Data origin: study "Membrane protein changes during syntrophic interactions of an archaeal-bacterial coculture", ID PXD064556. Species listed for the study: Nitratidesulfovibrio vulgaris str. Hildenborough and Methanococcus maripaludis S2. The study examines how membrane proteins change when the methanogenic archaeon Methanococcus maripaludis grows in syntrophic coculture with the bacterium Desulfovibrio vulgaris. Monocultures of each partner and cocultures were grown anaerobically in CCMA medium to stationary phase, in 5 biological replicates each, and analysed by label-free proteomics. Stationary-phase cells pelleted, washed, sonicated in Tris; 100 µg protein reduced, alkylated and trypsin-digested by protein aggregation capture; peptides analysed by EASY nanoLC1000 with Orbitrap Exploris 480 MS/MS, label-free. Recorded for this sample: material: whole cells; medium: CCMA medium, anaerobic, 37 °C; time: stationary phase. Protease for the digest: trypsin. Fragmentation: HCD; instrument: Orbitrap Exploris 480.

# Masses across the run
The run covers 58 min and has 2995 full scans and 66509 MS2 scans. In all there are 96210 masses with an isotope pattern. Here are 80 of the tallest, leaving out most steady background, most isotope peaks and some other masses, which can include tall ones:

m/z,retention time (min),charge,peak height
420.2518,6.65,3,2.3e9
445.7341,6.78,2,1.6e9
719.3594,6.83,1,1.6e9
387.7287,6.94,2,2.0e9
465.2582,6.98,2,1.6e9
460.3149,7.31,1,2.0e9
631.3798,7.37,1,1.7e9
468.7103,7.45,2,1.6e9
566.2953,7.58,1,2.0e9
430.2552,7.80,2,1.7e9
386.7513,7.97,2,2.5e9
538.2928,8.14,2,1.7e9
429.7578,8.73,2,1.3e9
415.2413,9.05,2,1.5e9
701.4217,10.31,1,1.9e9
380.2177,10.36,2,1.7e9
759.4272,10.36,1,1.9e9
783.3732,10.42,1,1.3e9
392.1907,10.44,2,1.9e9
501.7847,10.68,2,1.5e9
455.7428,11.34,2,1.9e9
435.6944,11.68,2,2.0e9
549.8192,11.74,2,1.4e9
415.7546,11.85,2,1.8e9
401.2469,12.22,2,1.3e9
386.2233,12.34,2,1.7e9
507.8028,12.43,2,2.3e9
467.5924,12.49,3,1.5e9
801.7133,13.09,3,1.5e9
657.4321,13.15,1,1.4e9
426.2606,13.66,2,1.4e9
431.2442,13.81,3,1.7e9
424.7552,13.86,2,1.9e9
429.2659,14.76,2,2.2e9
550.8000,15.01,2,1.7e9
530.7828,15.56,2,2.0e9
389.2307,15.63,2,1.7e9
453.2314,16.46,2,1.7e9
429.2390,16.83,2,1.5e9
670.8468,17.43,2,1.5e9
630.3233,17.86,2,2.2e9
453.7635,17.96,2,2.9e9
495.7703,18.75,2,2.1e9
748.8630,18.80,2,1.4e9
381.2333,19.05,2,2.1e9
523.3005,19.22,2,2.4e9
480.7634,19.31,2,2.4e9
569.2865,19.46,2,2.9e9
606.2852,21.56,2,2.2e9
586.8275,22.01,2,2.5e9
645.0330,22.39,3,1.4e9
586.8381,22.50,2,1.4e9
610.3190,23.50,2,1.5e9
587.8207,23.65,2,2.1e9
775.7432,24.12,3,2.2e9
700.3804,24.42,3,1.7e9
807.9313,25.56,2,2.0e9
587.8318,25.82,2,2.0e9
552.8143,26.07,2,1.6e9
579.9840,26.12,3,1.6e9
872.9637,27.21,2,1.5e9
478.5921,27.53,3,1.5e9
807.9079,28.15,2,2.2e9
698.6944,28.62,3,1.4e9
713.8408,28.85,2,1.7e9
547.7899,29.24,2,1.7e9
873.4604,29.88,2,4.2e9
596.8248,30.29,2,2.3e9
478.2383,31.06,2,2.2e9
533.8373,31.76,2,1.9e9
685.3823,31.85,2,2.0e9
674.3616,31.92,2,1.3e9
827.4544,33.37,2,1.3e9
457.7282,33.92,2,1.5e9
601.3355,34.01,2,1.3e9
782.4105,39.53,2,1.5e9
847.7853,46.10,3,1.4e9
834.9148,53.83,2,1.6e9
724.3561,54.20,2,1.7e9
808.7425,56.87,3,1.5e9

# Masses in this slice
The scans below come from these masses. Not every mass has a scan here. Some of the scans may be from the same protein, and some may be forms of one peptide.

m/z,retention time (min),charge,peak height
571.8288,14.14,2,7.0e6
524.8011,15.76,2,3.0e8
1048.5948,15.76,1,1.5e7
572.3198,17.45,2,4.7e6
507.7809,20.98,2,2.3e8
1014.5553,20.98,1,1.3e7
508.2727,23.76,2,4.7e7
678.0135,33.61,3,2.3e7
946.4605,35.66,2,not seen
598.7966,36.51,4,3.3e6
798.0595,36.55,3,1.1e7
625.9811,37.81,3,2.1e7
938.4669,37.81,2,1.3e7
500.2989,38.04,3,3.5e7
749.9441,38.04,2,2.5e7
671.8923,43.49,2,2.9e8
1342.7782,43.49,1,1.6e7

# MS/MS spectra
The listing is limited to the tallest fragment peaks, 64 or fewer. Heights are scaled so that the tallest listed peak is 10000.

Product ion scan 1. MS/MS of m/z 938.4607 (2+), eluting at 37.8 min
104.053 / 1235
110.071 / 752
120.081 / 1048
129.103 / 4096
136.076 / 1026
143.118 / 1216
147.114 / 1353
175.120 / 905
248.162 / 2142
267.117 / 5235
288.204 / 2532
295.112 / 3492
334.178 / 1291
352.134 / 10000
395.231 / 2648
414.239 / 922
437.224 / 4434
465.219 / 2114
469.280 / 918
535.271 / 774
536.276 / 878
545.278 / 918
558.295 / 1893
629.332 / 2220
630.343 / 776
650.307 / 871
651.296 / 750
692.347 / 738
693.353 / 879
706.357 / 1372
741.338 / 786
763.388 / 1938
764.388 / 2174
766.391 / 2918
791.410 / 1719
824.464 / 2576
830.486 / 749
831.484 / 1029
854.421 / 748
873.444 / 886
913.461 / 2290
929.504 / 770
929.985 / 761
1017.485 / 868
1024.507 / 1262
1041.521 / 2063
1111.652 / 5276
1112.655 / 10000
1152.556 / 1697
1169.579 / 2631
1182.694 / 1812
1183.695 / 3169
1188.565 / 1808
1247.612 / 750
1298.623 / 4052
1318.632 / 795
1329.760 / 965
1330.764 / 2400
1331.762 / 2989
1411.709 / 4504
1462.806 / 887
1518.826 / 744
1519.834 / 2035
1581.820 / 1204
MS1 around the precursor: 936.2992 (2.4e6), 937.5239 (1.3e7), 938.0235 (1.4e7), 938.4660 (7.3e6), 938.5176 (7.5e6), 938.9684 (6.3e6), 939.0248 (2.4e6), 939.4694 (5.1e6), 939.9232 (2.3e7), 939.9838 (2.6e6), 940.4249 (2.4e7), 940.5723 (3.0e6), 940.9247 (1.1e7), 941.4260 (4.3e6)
Annotated peaks: immonium M at 104.053; immonium H at 110.071; immonium F at 120.081; y1-H2O at 129.103; immonium Y at 136.076; y1 at 147.114; y2 at 248.162; a2 at 267.117; b2 at 295.112; int. YGI at 334.178; b3 at 352.134; y3 at 395.231; a4 at 437.224; b4 at 465.219; y4 at 558.295; y5 at 629.332; y11²⁺ at 706.357; y6 at 766.391; y13²⁺ at 791.410; y7 at 913.461; y8 at 1041.521; y9-NH3 at 1152.556; y9 at 1169.579; y10 at 1298.623; b11 at 1318.632; y11 at 1411.709; y13 at 1581.820
Sequences that fit:
  MYGILEQQFHAYFTK (secure, 99%)
From: Small ribosomal subunit protein uS4 (rpsD, Q72CF5, Nitratidesulfovibrio vulgaris)
Looks chimeric with: IDKGMFAPAIVTINDLR/2 at m/z 937.52, with y1 at 175.120; y2 at 288.204; b4 at 414.239; b5 at 545.278; b6 at 692.347; b7 at 763.388; y10 at 1111.652; y11 at 1182.694; y12 at 1329.760

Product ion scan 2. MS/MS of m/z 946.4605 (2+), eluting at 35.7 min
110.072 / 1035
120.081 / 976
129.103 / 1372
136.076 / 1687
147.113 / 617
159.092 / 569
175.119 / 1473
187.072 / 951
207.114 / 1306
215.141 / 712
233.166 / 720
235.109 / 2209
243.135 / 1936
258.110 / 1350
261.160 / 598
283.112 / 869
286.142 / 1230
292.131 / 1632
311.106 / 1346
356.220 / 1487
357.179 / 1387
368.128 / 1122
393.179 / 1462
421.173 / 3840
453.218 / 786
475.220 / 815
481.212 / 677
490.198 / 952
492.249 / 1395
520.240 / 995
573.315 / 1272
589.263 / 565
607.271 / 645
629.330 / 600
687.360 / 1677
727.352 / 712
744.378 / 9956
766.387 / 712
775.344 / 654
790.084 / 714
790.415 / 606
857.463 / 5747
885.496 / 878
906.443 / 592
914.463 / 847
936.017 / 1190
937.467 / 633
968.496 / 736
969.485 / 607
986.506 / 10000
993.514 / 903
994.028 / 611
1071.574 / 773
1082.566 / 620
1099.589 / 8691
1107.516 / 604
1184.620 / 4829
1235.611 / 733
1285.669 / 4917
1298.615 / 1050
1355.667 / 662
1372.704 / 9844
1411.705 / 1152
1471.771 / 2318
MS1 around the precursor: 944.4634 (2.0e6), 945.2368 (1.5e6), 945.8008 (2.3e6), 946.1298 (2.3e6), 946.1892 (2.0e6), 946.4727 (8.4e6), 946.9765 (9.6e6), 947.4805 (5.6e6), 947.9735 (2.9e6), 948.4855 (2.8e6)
Relative to scan 1, the neutral mass is about 16.00 Da heavier. Recurring here: that scan's y1, y5, y6, y10 and y11. Moved by the same mass: that scan's b2 to 311.106, b3 to 368.128, b4 to 481.212.
Annotated peaks: immonium H at 110.072; immonium F at 120.081; y1-H2O at 129.103; immonium Y at 136.076; y1 at 147.113; a2 at 283.112; b2 at 311.106; b3 at 368.128; a4 at 453.218; b4 at 481.212; y5 at 629.330; y6 at 766.387; precursor-CH4SO²⁺ at 914.463; y10 at 1298.615; y11 at 1411.705
Sequences that fit:
  M(ox)YGILEQQFHAYFTK (probable, 90%)
From: Small ribosomal subunit protein uS4 (rpsD, Q72CF5, Nitratidesulfovibrio vulgaris)

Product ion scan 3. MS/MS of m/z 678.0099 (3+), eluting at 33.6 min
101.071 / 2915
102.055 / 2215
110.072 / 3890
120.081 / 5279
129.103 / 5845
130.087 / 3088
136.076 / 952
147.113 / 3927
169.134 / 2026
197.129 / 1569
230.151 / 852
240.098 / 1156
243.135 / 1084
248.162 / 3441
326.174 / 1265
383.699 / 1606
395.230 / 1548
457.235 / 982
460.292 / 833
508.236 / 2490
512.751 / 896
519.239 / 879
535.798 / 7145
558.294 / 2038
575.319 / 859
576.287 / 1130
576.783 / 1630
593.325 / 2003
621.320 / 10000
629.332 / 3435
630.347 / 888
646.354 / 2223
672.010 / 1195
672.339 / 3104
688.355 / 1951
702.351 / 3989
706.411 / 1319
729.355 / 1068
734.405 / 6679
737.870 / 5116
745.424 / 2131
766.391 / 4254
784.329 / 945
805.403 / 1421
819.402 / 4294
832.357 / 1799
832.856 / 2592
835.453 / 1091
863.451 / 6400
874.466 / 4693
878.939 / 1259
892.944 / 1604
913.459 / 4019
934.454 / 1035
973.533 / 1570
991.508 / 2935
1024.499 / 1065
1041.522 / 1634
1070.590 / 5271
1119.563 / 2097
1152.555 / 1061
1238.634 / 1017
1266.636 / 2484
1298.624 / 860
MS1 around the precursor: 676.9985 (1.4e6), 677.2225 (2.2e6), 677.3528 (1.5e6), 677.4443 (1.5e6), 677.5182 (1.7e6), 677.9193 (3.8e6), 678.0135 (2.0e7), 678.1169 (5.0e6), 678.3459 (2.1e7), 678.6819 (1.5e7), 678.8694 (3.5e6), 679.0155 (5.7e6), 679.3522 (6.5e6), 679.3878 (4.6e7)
Compared with scan 1, this peptide measures about 156.10 Da heavier. The peaks in common include that scan's y2, y3, y4, y5, y6, y7, y8 and y10. Shifted by that mass: that scan's b3 to 508.236 (b4 here), b4 to 621.320 (b5 here).
Annotated peaks: immonium Q at 101.071; immonium E at 102.055; immonium H at 110.072; immonium F at 120.081; y1-H2O at 129.103; y1-NH3 at 130.087; immonium Y at 136.076; y1 at 147.113; y2-H2O at 230.151; int. LE at 243.135; y2 at 248.162; y6²⁺ at 383.699; y3 at 395.230; y7²⁺ at 457.235; b4 at 508.236; y8-NH3²⁺ at 512.751; int. FHAY at 519.239; y4 at 558.294; y9-H2O²⁺ at 576.287; y9-NH3²⁺ at 576.783; a5 at 593.325; b5 at 621.320; y5 at 629.332; precursor-H2O³⁺ at 672.010; precursor-NH3³⁺ at 672.339; b11²⁺ at 702.351; a6 at 706.411; b12-NH3²⁺ at 729.355; b6 at 734.405; b12²⁺ at 737.870; y6 at 766.391; b13²⁺ at 819.402; a7 at 835.453; b7 at 863.451; b14²⁺ at 892.944; y7 at 913.459; b15-H2O²⁺ at 934.454; b8 at 991.508; y8-NH3 at 1024.499; y8 at 1041.522; b9 at 1119.563; y9-NH3 at 1152.555; a10 at 1238.634; b10 at 1266.636; y10 at 1298.624
Sequences that fit:
  RMYGILEQQFHAYFTK (secure, 99%)
From: Small ribosomal subunit protein uS4 (rpsD, Q72CF5, Nitratidesulfovibrio vulgaris)

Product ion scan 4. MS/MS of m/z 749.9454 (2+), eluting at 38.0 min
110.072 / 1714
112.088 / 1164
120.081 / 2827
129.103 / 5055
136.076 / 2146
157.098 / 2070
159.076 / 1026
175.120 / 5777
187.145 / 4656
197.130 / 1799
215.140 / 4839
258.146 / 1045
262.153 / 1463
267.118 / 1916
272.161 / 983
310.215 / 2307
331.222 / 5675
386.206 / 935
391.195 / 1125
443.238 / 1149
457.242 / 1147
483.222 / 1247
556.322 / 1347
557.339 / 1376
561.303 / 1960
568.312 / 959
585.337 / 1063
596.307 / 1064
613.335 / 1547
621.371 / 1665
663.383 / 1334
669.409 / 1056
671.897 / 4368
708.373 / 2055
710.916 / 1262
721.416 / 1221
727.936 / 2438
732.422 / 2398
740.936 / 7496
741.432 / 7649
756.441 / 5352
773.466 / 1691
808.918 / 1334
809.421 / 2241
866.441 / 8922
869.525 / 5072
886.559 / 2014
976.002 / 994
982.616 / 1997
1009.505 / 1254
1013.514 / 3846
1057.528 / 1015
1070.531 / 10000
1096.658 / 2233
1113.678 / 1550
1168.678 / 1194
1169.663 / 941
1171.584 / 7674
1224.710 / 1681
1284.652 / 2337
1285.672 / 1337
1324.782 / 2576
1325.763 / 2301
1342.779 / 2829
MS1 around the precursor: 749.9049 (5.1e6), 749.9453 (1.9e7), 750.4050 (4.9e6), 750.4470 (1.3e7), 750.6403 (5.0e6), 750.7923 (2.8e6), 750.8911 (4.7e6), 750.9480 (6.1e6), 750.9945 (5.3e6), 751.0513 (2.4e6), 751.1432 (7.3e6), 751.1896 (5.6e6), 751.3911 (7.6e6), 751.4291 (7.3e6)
Annotated peaks: immonium R-NH3 at 112.088; a2 at 129.103; b2 at 157.098; int. TG at 159.076; y1 at 175.120; b3 at 258.146; y2 at 331.222; b5 at 386.206; y3-NH3 at 443.238; b6-NH3 at 483.222; y4-NH3 at 556.322; y9²⁺ at 557.339; a7 at 585.337; b7-NH3 at 596.307; b7 at 613.335; y11²⁺ at 621.371; y12-NH3²⁺ at 663.383; y5-NH3 at 669.409; y12²⁺ at 671.897; precursor-H2O²⁺ at 740.936; precursor-NH3²⁺ at 741.432; y6-NH3 at 756.441; y6 at 773.466; y7-NH3 at 869.525; y7 at 886.559; y8-NH3 at 982.616; y9-NH3 at 1096.658; y9 at 1113.678; b12 at 1168.678; y11-NH3 at 1224.710; b13 at 1324.782; y12-NH3 at 1325.763; y12 at 1342.779
Sequences that fit:
  GVTGANLLSLLERR (secure, 99%)
From: Small ribosomal subunit protein uS4 (rpsD, Q72CF5, Nitratidesulfovibrio vulgaris)

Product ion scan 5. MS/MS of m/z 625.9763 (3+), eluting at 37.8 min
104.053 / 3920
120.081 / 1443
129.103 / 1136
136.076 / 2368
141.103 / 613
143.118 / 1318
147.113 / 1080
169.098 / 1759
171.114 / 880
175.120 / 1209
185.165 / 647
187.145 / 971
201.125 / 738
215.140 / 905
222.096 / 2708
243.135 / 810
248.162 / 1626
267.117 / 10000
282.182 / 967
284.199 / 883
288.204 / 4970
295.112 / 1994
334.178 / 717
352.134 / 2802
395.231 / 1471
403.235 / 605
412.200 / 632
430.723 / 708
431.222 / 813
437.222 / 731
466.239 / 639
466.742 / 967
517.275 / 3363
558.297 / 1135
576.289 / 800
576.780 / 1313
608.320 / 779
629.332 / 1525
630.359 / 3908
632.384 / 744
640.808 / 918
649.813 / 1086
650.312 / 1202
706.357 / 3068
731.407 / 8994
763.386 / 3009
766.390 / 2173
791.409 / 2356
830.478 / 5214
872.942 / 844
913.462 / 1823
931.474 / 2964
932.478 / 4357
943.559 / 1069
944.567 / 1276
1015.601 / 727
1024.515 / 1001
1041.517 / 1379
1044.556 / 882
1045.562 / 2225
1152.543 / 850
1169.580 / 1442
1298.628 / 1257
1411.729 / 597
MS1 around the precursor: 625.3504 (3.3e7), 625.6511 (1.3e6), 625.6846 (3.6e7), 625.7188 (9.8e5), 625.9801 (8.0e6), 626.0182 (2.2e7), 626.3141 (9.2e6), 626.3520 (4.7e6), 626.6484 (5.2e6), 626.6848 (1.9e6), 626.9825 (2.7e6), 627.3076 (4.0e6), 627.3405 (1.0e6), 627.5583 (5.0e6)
The same neutral mass as scan 1, in a different charge state and at about the same time. Recurring here: that scan's y5, y6, y7, y8, y9, y10, y11²⁺ and y13²⁺.
Annotated peaks: immonium M at 104.053; immonium F at 120.081; y1-H2O at 129.103; immonium Y at 136.076; int. GI-CO at 143.118; y1 at 147.113; int. GI at 171.114; int. LE-CO at 215.140; int. LE at 243.135; y2 at 248.162; a2 at 267.117; int. GIL at 284.199; b2 at 295.112; int. YGI at 334.178; b3 at 352.134; y3 at 395.231; y4 at 558.297; y9-H2O²⁺ at 576.289; y9-NH3²⁺ at 576.780; y5 at 629.332; y10-H2O²⁺ at 640.808; y10²⁺ at 649.813; y10²⁺ iso1 at 650.312; y11²⁺ at 706.357; y6 at 766.390; y13²⁺ at 791.409; y14²⁺ at 872.942; y7 at 913.462; y8 at 1041.517; y9-NH3 at 1152.543; y9 at 1169.580; y10 at 1298.628
Sequences that fit:
  MYGILEQQFHAYFTK (secure, 99%)
From: Small ribosomal subunit protein uS4 (rpsD, Q72CF5, Nitratidesulfovibrio vulgaris)
Looks chimeric with: IDKGMFAPAIVTINDLR/3 at m/z 625.35, with y1 at 175.120; y2 at 288.204; y3 at 403.235; y4 at 517.275; y5 at 630.359; y6 at 731.407; b7 at 763.386; y7 at 830.478; b9 at 931.474; y8 at 943.559; b10 at 1044.556

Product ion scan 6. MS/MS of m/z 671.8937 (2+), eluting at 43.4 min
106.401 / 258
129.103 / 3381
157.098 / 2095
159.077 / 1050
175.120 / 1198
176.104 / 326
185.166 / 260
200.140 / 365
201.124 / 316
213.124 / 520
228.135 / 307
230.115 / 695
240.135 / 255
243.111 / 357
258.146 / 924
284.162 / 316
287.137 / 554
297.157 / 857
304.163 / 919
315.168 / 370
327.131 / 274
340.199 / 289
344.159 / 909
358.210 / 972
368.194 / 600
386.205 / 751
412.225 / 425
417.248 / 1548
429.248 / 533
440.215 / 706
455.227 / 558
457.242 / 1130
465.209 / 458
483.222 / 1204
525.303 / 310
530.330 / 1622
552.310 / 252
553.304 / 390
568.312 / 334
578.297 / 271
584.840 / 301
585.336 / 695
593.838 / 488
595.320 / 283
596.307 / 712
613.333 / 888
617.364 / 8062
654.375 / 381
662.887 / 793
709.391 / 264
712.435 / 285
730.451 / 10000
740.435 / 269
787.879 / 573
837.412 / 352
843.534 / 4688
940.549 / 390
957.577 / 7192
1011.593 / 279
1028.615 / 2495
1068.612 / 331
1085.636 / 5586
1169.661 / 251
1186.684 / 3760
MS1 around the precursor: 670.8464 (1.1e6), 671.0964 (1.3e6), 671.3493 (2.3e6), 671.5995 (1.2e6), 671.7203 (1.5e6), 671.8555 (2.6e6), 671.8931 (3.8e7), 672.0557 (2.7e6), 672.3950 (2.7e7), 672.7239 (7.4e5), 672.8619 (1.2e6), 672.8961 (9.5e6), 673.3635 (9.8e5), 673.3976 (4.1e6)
Compared with scan 4, the neutral mass is about 156.10 Da lighter. The peaks in common include that scan's b2, b3, b5, b7 and y1. Moved by the same mass: scan 4's y6 to 617.364 (y5 here), y7 to 730.451 (y6 here), y9 to 957.577 (y8 here), y12 to 1186.684 (y11 here).
Annotated peaks: a2 at 129.103; b2 at 157.098; int. TG at 159.077; y1 at 175.120; int. NL-CO at 200.140; int. VT at 201.124; int. NL at 228.135; int. TGA at 230.115; b3-H2O at 240.135; int. GAN at 243.111; b3 at 258.146; y2-NH3 at 287.137; b4-H2O at 297.157; y2 at 304.163; b4 at 315.168; int. TGAN at 344.159; a5 at 358.210; b5-H2O at 368.194; b5 at 386.205; y3 at 417.248; b6-NH3 at 483.222; y4 at 530.330; y11-H2O²⁺ at 584.840; y11-NH3²⁺ at 585.336; b7-H2O at 595.320; b7-NH3 at 596.307; b7 at 613.333; y5 at 617.364; precursor-H2O²⁺ at 662.887; b8-NH3 at 709.391; y6-H2O at 712.435; y6 at 730.451; y7 at 843.534; y8-NH3 at 940.549; y8 at 957.577; y9-NH3 at 1011.593; y9 at 1028.615; y10-NH3 at 1068.612; y10 at 1085.636; y11-NH3 at 1169.661; y11 at 1186.684
Sequences that fit:
  GVTGANLLSLLER (secure, 99%)
From: Small ribosomal subunit protein uS4 (rpsD, Q72CF5, Nitratidesulfovibrio vulgaris)

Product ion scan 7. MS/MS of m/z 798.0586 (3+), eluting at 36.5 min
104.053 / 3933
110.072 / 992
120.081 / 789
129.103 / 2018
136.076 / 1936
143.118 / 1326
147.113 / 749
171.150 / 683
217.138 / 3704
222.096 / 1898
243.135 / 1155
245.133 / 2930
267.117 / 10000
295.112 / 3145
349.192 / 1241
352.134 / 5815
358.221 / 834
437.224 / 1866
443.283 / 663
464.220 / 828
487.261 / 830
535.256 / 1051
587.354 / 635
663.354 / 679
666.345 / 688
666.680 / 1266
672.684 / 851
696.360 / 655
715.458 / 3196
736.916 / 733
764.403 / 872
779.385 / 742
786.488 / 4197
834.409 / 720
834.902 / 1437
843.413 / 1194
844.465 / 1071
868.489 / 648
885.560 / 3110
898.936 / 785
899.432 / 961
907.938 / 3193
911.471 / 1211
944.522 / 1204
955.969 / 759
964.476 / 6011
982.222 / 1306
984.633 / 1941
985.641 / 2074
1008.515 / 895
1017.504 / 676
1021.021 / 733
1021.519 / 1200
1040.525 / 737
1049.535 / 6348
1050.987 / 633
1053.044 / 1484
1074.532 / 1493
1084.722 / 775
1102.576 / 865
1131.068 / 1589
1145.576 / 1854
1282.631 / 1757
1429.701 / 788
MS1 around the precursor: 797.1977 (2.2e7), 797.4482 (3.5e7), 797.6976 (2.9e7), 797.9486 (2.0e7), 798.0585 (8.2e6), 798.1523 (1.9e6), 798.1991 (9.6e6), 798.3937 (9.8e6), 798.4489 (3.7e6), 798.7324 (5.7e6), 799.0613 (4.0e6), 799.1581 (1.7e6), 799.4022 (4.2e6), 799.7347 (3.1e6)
Relative to scan 5, the neutral mass is about 516.25 Da heavier. The peaks in common include that scan's b2, b3 and y1. Shifted by that mass: scan 5's y2 to 764.403 (y7 here), y3 to 911.471 (y8 here), y4 to 1074.532 (y9 here), y5 to 1145.576 (y10 here), y6 to 1282.631 (y11 here).
Annotated peaks: immonium M at 104.053; immonium H at 110.072; immonium F at 120.081; y1-H2O at 129.103; immonium Y at 136.076; y1 at 147.113; int. LE at 243.135; a2 at 267.117; b2 at 295.112; y3 at 349.192; b3 at 352.134; y4 at 464.220; y5 at 535.256; y6 at 663.354; y7 at 764.403; y13²⁺ at 779.385; y14-H2O²⁺ at 834.409; y14-NH3²⁺ at 834.902; y14²⁺ at 843.413; y15-H2O²⁺ at 898.936; y15-H2O²⁺ iso1 at 899.432; y15²⁺ at 907.938; y8 at 911.471; b16-H2O²⁺ at 955.969; y16²⁺ at 964.476; y17²⁺ at 1021.021; y17²⁺ iso1 at 1021.519; y18-H2O²⁺ at 1040.525; y18²⁺ at 1049.535; y9 at 1074.532; y19²⁺ at 1131.068; y10 at 1145.576; y11 at 1282.631; y12 at 1429.701
Sequences that fit:
  MYGILEQQFHAYFTKADMAK (secure, 99%)
From: Small ribosomal subunit protein uS4 (rpsD, Q72CF5, Nitratidesulfovibrio vulgaris)
Looks chimeric with: MLIEVAKTQEKEVGDGTTTAVVVAGELLRK/4 at m/z 797.20, with b2 at 245.133; b3 at 358.221; b4 at 487.261; y7 at 786.488; y8 at 885.560

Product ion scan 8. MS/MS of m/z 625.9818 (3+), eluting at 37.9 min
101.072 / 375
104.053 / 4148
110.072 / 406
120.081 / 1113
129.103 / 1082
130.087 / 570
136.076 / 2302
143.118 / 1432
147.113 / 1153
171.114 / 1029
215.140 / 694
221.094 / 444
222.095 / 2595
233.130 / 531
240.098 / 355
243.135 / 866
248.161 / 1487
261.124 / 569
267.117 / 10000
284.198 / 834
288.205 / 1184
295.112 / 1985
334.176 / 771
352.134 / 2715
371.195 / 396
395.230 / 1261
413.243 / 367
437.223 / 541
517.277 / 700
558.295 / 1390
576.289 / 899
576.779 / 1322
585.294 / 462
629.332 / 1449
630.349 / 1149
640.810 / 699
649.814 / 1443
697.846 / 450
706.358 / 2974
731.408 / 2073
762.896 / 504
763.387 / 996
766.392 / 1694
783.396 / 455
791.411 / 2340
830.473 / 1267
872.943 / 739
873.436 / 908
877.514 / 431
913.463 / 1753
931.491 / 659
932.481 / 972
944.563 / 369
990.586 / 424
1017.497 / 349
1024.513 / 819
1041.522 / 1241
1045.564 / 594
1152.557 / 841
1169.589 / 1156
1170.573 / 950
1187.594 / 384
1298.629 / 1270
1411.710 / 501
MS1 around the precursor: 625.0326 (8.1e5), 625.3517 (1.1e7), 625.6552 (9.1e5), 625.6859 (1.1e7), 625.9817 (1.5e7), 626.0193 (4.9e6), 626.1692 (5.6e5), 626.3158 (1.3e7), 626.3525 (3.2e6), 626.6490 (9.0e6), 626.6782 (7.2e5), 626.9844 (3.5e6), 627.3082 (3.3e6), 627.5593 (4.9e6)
Same precursor as scan 5 and at about the same time. Recurring here: that scan's y7, y8, y9, y10, y10²⁺, y11²⁺, y13²⁺ and y14²⁺.
Annotated peaks: immonium Q at 101.072; immonium M at 104.053; immonium H at 110.072; immonium F at 120.081; y1-H2O at 129.103; y1-NH3 at 130.087; immonium Y at 136.076; int. GI-CO at 143.118; y1 at 147.113; int. GI at 171.114; int. LE-CO at 215.140; int. YG at 221.094; int. LE at 243.135; y2 at 248.161; a2 at 267.117; int. GIL at 284.198; b2 at 295.112; int. YGI at 334.176; b3 at 352.134; int. LEQ at 371.195; y3 at 395.230; int. GILE at 413.243; y4 at 558.295; y9-H2O²⁺ at 576.289; y9-NH3²⁺ at 576.779; y9²⁺ at 585.294; y5 at 629.332; y10-H2O²⁺ at 640.810; y10²⁺ at 649.814; y11-NH3²⁺ at 697.846; y11²⁺ at 706.358; y12²⁺ at 762.896; y6 at 766.392; y13²⁺ at 791.411; y14²⁺ at 872.943; y7 at 913.463; y8 at 1041.522; y9-NH3 at 1152.557; y9 at 1169.589; y10 at 1298.629; y11 at 1411.710
Sequences that fit:
  MYGILEQQFHAYFTK (secure, 99%)
From: Small ribosomal subunit protein uS4 (rpsD, Q72CF5, Nitratidesulfovibrio vulgaris)
Looks chimeric with: IDKGMFAPAIVTINDLR/3 at m/z 625.35, with y2 at 288.205; y4 at 517.277; y6 at 731.408; b7 at 763.387; y7 at 830.473

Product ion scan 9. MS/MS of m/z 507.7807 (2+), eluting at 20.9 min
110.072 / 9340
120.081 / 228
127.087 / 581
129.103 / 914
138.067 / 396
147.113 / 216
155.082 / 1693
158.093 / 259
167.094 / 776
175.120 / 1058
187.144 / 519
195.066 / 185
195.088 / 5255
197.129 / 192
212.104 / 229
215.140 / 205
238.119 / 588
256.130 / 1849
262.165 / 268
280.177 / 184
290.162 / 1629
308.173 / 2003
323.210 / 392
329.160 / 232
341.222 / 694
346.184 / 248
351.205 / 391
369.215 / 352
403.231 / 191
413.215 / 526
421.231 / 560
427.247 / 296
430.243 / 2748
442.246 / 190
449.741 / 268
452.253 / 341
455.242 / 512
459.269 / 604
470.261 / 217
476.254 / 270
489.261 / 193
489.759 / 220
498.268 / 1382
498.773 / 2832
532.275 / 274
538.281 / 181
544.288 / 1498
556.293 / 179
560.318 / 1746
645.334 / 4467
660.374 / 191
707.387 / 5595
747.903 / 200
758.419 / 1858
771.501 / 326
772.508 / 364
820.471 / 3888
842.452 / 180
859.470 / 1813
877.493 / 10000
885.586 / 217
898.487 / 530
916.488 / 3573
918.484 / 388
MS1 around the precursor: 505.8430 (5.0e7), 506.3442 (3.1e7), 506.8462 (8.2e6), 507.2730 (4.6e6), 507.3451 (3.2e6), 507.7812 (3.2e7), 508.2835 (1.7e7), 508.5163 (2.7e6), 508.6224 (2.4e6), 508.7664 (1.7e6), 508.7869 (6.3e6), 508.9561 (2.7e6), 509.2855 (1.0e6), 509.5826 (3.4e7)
Annotated peaks: immonium H at 110.072; immonium F at 120.081; y1-NH3 at 158.093; a2 at 167.094; y1 at 175.120; int. TL-CO at 187.144; b2 at 195.088; int. TL-H2O at 197.129; int. TL at 215.140; a3 at 280.177; b3-H2O at 290.162; b3 at 308.173; y3-NH3 at 329.160; y3 at 346.184; a4 at 427.247; y8-H2O²⁺ at 430.243; y4-NH3 at 442.246; b4 at 455.242; y4 at 459.269; int. FTLN at 476.254; precursor-H2O²⁺ at 498.773; b5-H2O at 538.281; b5 at 556.293; y5 at 560.318; y6 at 707.387; y7 at 820.471; y8 at 877.493
Sequences that fit:
  HGIFTLNGR (secure, 99%)
From: Small ribosomal subunit protein uS4 (rpsD, Q72CF5, Nitratidesulfovibrio vulgaris)

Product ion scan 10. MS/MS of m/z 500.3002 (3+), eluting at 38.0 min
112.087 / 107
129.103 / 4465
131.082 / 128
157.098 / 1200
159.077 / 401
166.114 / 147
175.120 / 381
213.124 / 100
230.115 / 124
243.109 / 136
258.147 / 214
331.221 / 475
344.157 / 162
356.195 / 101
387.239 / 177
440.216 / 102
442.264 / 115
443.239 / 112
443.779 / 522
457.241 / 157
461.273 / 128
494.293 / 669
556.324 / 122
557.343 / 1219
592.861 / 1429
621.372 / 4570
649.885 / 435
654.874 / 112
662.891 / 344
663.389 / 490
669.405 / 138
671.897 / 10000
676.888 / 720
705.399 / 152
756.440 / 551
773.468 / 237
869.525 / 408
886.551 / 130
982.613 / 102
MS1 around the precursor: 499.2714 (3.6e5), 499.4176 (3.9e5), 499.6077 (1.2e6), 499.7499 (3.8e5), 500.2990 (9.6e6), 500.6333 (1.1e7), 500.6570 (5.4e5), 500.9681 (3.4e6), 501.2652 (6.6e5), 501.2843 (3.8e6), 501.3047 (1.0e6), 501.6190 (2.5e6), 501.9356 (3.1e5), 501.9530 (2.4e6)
The same neutral mass as scan 4, in a different charge state and at about the same time. Recurring here: scan 4's b3, y1, y2, y6, y7, y9²⁺, y11²⁺ and y12²⁺.
Annotated peaks: immonium R-NH3 at 112.087; a2 at 129.103; int. TG-CO at 131.082; b2 at 157.098; int. TG at 159.077; y2²⁺ at 166.114; y1 at 175.120; int. TGA at 230.115; int. GAN at 243.109; b3 at 258.147; y2 at 331.221; int. TGAN at 344.157; int. GANL at 356.195; y6²⁺ at 387.239; y3-NH3 at 443.239; y7²⁺ at 443.779; precursor-H2O³⁺ at 494.293; y4-NH3 at 556.324; y9²⁺ at 557.343; y10²⁺ at 592.861; y11²⁺ at 621.372; b13²⁺ at 662.891; y12-NH3²⁺ at 663.389; y5-NH3 at 669.405; y12²⁺ at 671.897; y6-NH3 at 756.440; y6 at 773.468; y7-NH3 at 869.525; y7 at 886.551; y8-NH3 at 982.613
Sequences that fit:
  GVTGANLLSLLERR (secure, 99%)
From: Small ribosomal subunit protein uS4 (rpsD, Q72CF5, Nitratidesulfovibrio vulgaris)

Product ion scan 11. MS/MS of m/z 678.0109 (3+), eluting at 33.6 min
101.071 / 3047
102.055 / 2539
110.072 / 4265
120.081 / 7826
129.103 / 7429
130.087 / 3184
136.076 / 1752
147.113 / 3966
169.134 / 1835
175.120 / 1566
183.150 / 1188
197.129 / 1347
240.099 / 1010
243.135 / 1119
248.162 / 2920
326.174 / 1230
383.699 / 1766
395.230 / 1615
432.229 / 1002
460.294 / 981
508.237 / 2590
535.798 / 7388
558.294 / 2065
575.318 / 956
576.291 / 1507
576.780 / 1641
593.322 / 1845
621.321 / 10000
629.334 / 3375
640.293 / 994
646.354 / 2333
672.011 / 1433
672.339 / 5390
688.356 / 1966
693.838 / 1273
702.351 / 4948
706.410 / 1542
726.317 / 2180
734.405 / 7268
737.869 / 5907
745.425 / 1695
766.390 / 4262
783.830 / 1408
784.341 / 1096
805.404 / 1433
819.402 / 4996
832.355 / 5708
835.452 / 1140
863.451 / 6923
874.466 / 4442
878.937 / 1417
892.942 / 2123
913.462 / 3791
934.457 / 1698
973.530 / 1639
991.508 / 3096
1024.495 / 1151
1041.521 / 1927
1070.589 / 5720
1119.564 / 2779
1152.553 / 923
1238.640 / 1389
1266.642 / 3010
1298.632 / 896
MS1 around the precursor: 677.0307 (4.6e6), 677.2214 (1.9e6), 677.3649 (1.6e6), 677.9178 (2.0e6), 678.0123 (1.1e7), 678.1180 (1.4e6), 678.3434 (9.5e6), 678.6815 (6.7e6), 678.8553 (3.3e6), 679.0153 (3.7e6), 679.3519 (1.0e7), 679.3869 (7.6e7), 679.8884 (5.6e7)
Same precursor as scan 3 and at about the same time. Recurring here: that scan's y3, y4, y5, y6, y6²⁺, y7, y8 and y10.
Annotated peaks: immonium Q at 101.071; immonium E at 102.055; immonium H at 110.072; immonium F at 120.081; y1-H2O at 129.103; y1-NH3 at 130.087; immonium Y at 136.076; y1 at 147.113; int. LE at 243.135; y2 at 248.162; y6²⁺ at 383.699; y3 at 395.230; b7²⁺ at 432.229; b4 at 508.237; y4 at 558.294; y9-H2O²⁺ at 576.291; y9-NH3²⁺ at 576.780; a5 at 593.322; b5 at 621.321; y5 at 629.334; precursor-H2O³⁺ at 672.011; precursor-NH3³⁺ at 672.339; b11-NH3²⁺ at 693.838; b11²⁺ at 702.351; a6 at 706.410; b6 at 734.405; b12²⁺ at 737.869; y6 at 766.390; b13²⁺ at 819.402; a7 at 835.452; b7 at 863.451; b14²⁺ at 892.942; y7 at 913.462; b15-H2O²⁺ at 934.457; b8 at 991.508; y8-NH3 at 1024.495; y8 at 1041.521; b9 at 1119.564; y9-NH3 at 1152.553; a10 at 1238.640; b10 at 1266.642; y10 at 1298.632
Sequences that fit:
  RMYGILEQQFHAYFTK (secure, 99%)
From: Small ribosomal subunit protein uS4 (rpsD, Q72CF5, Nitratidesulfovibrio vulgaris)

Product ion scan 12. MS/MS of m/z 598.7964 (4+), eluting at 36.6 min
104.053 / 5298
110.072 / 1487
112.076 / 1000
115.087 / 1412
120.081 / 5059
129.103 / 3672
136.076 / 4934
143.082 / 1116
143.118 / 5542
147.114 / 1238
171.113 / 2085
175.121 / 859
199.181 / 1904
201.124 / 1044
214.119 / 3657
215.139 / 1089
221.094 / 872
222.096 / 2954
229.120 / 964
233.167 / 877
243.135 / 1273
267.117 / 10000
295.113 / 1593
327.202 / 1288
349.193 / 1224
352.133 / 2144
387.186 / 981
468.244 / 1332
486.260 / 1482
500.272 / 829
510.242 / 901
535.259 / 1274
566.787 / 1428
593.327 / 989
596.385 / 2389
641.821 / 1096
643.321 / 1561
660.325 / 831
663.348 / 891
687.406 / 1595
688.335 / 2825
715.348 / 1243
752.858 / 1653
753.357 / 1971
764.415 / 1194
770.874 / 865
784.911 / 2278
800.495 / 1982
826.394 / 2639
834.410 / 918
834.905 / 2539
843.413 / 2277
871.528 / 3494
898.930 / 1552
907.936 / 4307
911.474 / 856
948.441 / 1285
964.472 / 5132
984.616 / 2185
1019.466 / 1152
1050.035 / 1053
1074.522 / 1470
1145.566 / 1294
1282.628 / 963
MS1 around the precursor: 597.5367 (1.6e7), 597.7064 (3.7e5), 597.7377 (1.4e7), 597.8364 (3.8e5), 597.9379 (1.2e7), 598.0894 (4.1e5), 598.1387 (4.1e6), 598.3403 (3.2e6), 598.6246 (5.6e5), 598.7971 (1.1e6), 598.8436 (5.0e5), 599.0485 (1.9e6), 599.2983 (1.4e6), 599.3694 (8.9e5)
Same neutral mass as scan 7, at another charge and at about the same time. Shared peaks include that scan's y7, y8, y9, y10, y11, y14²⁺, y15²⁺ and y16²⁺.
Annotated peaks: immonium M at 104.053; immonium H at 110.072; immonium F at 120.081; y1-H2O at 129.103; immonium Y at 136.076; int. GI-CO at 143.118; y1 at 147.114; int. GI at 171.113; y2-NH3 at 201.124; int. LE-CO at 215.139; int. YG at 221.094; int. LE at 243.135; a2 at 267.117; b2 at 295.113; y3 at 349.193; b3 at 352.133; y5 at 535.259; y11²⁺ at 641.821; y16³⁺ at 643.321; y6 at 663.348; y12²⁺ at 715.348; y7 at 764.415; y13-NH3²⁺ at 770.874; y14-H2O²⁺ at 834.410; y14-NH3²⁺ at 834.905; y14²⁺ at 843.413; y15-H2O²⁺ at 898.930; y15²⁺ at 907.936; y8 at 911.474; y16²⁺ at 964.472; y9 at 1074.522; y10 at 1145.566; y11 at 1282.628
Sequences that fit:
  MYGILEQQFHAYFTKADMAK (secure, 99%)
From: Small ribosomal subunit protein uS4 (rpsD, Q72CF5, Nitratidesulfovibrio vulgaris)

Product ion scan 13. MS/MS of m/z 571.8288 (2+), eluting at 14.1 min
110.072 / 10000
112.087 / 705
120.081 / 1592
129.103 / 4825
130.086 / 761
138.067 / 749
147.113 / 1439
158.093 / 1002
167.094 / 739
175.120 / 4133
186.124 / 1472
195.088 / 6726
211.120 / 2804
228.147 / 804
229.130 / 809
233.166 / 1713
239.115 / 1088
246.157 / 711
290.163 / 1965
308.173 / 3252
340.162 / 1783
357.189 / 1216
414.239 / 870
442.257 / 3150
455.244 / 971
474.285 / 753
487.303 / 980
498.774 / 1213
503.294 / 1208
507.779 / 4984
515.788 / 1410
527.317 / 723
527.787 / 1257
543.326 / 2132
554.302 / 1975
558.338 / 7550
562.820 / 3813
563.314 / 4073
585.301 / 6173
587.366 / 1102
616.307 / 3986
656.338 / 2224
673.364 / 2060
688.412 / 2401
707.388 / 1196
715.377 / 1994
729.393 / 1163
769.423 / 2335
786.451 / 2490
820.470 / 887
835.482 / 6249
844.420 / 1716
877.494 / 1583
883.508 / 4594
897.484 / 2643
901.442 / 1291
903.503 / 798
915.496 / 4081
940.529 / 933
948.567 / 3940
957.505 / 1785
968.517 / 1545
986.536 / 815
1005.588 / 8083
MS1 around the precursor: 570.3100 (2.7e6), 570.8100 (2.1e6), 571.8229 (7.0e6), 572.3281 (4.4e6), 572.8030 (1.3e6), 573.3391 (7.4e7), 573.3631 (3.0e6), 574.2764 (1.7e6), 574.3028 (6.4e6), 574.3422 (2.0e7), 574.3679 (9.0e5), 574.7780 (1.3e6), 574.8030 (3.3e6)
Against scan 9, this peptide measures about 128.10 Da heavier. Recurring here: that scan's b2, b3 and b4. Shifted by that mass: scan 9's y3 to 474.285 (y4 here), y4 to 587.366 (y5 here), y5 to 688.412 (y6 here), y6 to 835.482 (y7 here), y7 to 948.567 (y8 here).
Annotated peaks: immonium H at 110.072; immonium R-NH3 at 112.087; immonium F at 120.081; y1-H2O at 129.103; y1-NH3 at 130.086; y1 at 147.113; a2 at 167.094; b2 at 195.088; b3-H2O at 290.163; b3 at 308.173; b4 at 455.244; y4 at 474.285; b9²⁺ at 498.774; y9²⁺ at 503.294; precursor-H2O²⁺ at 562.820; precursor-NH3²⁺ at 563.314; y5 at 587.366; y6 at 688.412; y7 at 835.482; y8 at 948.567; y9 at 1005.588
Sequences that fit:
  HGIFTLNGRK (secure, 99%)
From: Small ribosomal subunit protein uS4 (rpsD, Q72CF5, Nitratidesulfovibrio vulgaris)
Looks chimeric with: ARELDALQAR/2 at m/z 571.82, with y1 at 175.120; b2 at 228.147; y2 at 246.157; b3 at 357.189; y4 at 487.303; y5 at 558.338; b5 at 585.301; b6 at 656.338; y6 at 673.364; b7 at 769.423; y7 at 786.451; b8 at 897.484; y8 at 915.496; b9 at 968.517

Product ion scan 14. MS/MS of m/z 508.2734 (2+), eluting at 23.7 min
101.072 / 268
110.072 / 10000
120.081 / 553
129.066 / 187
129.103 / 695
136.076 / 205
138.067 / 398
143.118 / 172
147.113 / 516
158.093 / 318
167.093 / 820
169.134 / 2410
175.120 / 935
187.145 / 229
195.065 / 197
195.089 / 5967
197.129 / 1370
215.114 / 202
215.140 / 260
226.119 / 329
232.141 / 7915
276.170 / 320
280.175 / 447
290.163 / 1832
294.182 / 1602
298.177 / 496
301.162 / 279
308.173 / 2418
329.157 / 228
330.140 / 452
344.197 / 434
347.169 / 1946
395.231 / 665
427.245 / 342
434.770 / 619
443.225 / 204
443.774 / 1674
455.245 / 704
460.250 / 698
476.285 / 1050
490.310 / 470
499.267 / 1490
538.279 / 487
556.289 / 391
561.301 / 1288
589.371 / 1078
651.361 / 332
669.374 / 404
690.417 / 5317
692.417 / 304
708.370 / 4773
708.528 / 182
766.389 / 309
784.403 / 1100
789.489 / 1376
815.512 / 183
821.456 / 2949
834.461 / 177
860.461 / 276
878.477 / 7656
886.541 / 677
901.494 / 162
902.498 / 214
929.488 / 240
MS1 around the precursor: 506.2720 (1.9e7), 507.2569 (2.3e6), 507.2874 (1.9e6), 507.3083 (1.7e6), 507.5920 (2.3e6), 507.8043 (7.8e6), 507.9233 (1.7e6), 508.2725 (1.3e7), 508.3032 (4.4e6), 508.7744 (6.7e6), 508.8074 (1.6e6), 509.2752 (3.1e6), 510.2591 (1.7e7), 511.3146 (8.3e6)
Compared with scan 9, this peptide measures about 0.99 Da heavier. The peaks in common include scan 9's b2, b3, b4, b5 and y1. Shifted by that mass: scan 9's y3 to 347.169, y4 to 460.250, y5 to 561.301, y6 to 708.370, y7 to 821.456.
Annotated peaks: immonium H at 110.072; immonium F at 120.081; y1-NH3 at 158.093; a2 at 167.093; y1 at 175.120; int. TL-CO at 187.145; b2 at 195.089; int. TL-H2O at 197.129; y2-NH3 at 215.114; int. TL at 215.140; y2 at 232.141; a3 at 280.175; b3-H2O at 290.163; b3 at 308.173; y3-H2O at 329.157; y3-NH3 at 330.140; y3 at 347.169; a4 at 427.245; y4-NH3 at 443.225; b4 at 455.245; y4 at 460.250; precursor-H2O²⁺ at 499.267; b5-H2O at 538.279; b5 at 556.289; y5 at 561.301; b6-H2O at 651.361; b6 at 669.374; y6 at 708.370; b7-H2O at 766.389; b7 at 784.403; y7 at 821.456; y8-H2O at 860.461; y8 at 878.477
Sequences that fit:
  HGIFTLN(deam)GR (secure, 99%)
From: Small ribosomal subunit protein uS4 (rpsD, Q72CF5, Nitratidesulfovibrio vulgaris)

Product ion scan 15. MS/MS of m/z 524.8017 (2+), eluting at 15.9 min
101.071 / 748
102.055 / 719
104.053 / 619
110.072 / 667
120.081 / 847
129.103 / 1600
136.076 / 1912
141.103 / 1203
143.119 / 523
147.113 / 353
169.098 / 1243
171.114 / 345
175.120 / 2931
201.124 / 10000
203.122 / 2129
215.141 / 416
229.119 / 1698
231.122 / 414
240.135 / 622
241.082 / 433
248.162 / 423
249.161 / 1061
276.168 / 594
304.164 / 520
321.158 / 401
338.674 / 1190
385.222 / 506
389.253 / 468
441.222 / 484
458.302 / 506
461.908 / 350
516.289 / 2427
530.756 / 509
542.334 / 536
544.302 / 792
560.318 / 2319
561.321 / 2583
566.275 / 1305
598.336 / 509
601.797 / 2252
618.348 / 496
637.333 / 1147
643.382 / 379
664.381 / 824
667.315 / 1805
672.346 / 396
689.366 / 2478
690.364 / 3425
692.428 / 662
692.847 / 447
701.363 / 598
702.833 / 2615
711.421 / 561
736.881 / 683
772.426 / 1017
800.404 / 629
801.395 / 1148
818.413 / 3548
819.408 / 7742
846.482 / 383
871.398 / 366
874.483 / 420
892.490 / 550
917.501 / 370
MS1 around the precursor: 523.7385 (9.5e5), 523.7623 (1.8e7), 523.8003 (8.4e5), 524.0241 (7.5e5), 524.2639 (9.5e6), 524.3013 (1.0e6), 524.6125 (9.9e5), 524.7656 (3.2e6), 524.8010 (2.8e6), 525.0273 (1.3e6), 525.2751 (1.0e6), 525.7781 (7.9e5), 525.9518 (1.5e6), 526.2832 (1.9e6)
Annotated peaks: immonium Y at 136.076; y1 at 175.120; y2-NH3 at 321.158; b3 at 385.222; precursor-NH3²⁺ at 516.289; b5 at 598.336; y5 at 664.381; b6 at 711.421; a7 at 846.482; b7 at 874.483; y7 at 892.490
Sequences that fit:
  RLDNVIYR (probable, 90%)
From: Small ribosomal subunit protein uS4 (rpsD, Q72CF5, Nitratidesulfovibrio vulgaris)

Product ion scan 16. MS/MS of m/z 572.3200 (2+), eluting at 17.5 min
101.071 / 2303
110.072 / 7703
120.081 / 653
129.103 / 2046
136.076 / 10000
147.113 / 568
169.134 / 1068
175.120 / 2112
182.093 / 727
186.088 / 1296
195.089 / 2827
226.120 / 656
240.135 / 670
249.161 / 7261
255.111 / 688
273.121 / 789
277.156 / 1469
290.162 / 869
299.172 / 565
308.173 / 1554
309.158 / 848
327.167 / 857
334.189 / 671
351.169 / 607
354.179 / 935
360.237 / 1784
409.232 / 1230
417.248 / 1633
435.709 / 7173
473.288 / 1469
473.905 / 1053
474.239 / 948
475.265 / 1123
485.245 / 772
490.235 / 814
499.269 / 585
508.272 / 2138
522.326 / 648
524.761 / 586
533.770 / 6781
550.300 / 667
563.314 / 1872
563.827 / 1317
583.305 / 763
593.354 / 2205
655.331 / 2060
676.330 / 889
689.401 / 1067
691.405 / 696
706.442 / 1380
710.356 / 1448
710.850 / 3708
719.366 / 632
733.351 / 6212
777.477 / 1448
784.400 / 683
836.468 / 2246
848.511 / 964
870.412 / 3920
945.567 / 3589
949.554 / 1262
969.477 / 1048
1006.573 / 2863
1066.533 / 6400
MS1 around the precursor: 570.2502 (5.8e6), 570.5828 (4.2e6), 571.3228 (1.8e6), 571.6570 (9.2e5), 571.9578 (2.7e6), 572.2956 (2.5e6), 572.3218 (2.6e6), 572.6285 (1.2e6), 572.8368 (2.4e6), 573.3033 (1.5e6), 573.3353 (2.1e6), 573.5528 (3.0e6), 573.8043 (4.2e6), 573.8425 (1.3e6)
Relative to scan 13, this peptide measures about 0.98 Da heavier. Shared peaks include scan 13's b2, b3 and y1. Moved by the same mass, divided by the ion's charge: that scan's b9²⁺ to 499.269, y4 to 475.265, y6 to 689.401, y7 to 836.468, y8 to 949.554.
Annotated peaks: immonium H at 110.072; immonium F at 120.081; y1-H2O at 129.103; y1 at 147.113; b2 at 195.089; b3-H2O at 290.162; b3 at 308.173; y3 at 360.237; y4 at 475.265; b9²⁺ at 499.269; precursor-H2O²⁺ at 563.314; y6 at 689.401; b7 at 784.400; y7 at 836.468; y8 at 949.554; y9 at 1006.573
Sequences that fit:
  HGIFTLN(deam)GRK (secure, 99%)
From: Small ribosomal subunit protein uS4 (rpsD, Q72CF5, Nitratidesulfovibrio vulgaris)

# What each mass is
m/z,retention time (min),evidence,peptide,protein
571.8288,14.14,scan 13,HGIFTLNGRK,rpsD
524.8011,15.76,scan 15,RLDNVIYR,rpsD
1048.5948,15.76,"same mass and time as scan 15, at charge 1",RLDNVIYR,rpsD
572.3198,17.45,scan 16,HGIFTLN(deam)GRK,rpsD
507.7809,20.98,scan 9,HGIFTLNGR,rpsD
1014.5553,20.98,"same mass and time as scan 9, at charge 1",HGIFTLNGR,rpsD
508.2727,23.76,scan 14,HGIFTLN(deam)GR,rpsD
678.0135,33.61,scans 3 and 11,RMYGILEQQFHAYFTK,rpsD
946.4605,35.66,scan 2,M(ox)YGILEQQFHAYFTK,rpsD
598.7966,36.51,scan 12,MYGILEQQFHAYFTKADMAK,rpsD
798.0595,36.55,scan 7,MYGILEQQFHAYFTKADMAK,rpsD
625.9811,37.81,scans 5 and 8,MYGILEQQFHAYFTK,rpsD
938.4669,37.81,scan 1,MYGILEQQFHAYFTK,rpsD
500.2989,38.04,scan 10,GVTGANLLSLLERR,rpsD
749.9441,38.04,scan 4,GVTGANLLSLLERR,rpsD
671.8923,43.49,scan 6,GVTGANLLSLLER,rpsD
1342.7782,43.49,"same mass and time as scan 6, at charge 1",GVTGANLLSLLER,rpsD

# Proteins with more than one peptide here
- Scans 1, 2, 3, 4, 5, 6, 7, 8, 9, 10, 11, 12, 13, 14, 15 and 16: 8 peptides of Small ribosomal subunit protein uS4 (rpsD, Q72CF5, Nitratidesulfovibrio vulgaris). These scans cover residues 65-106 and 122-131 of its 208 residues.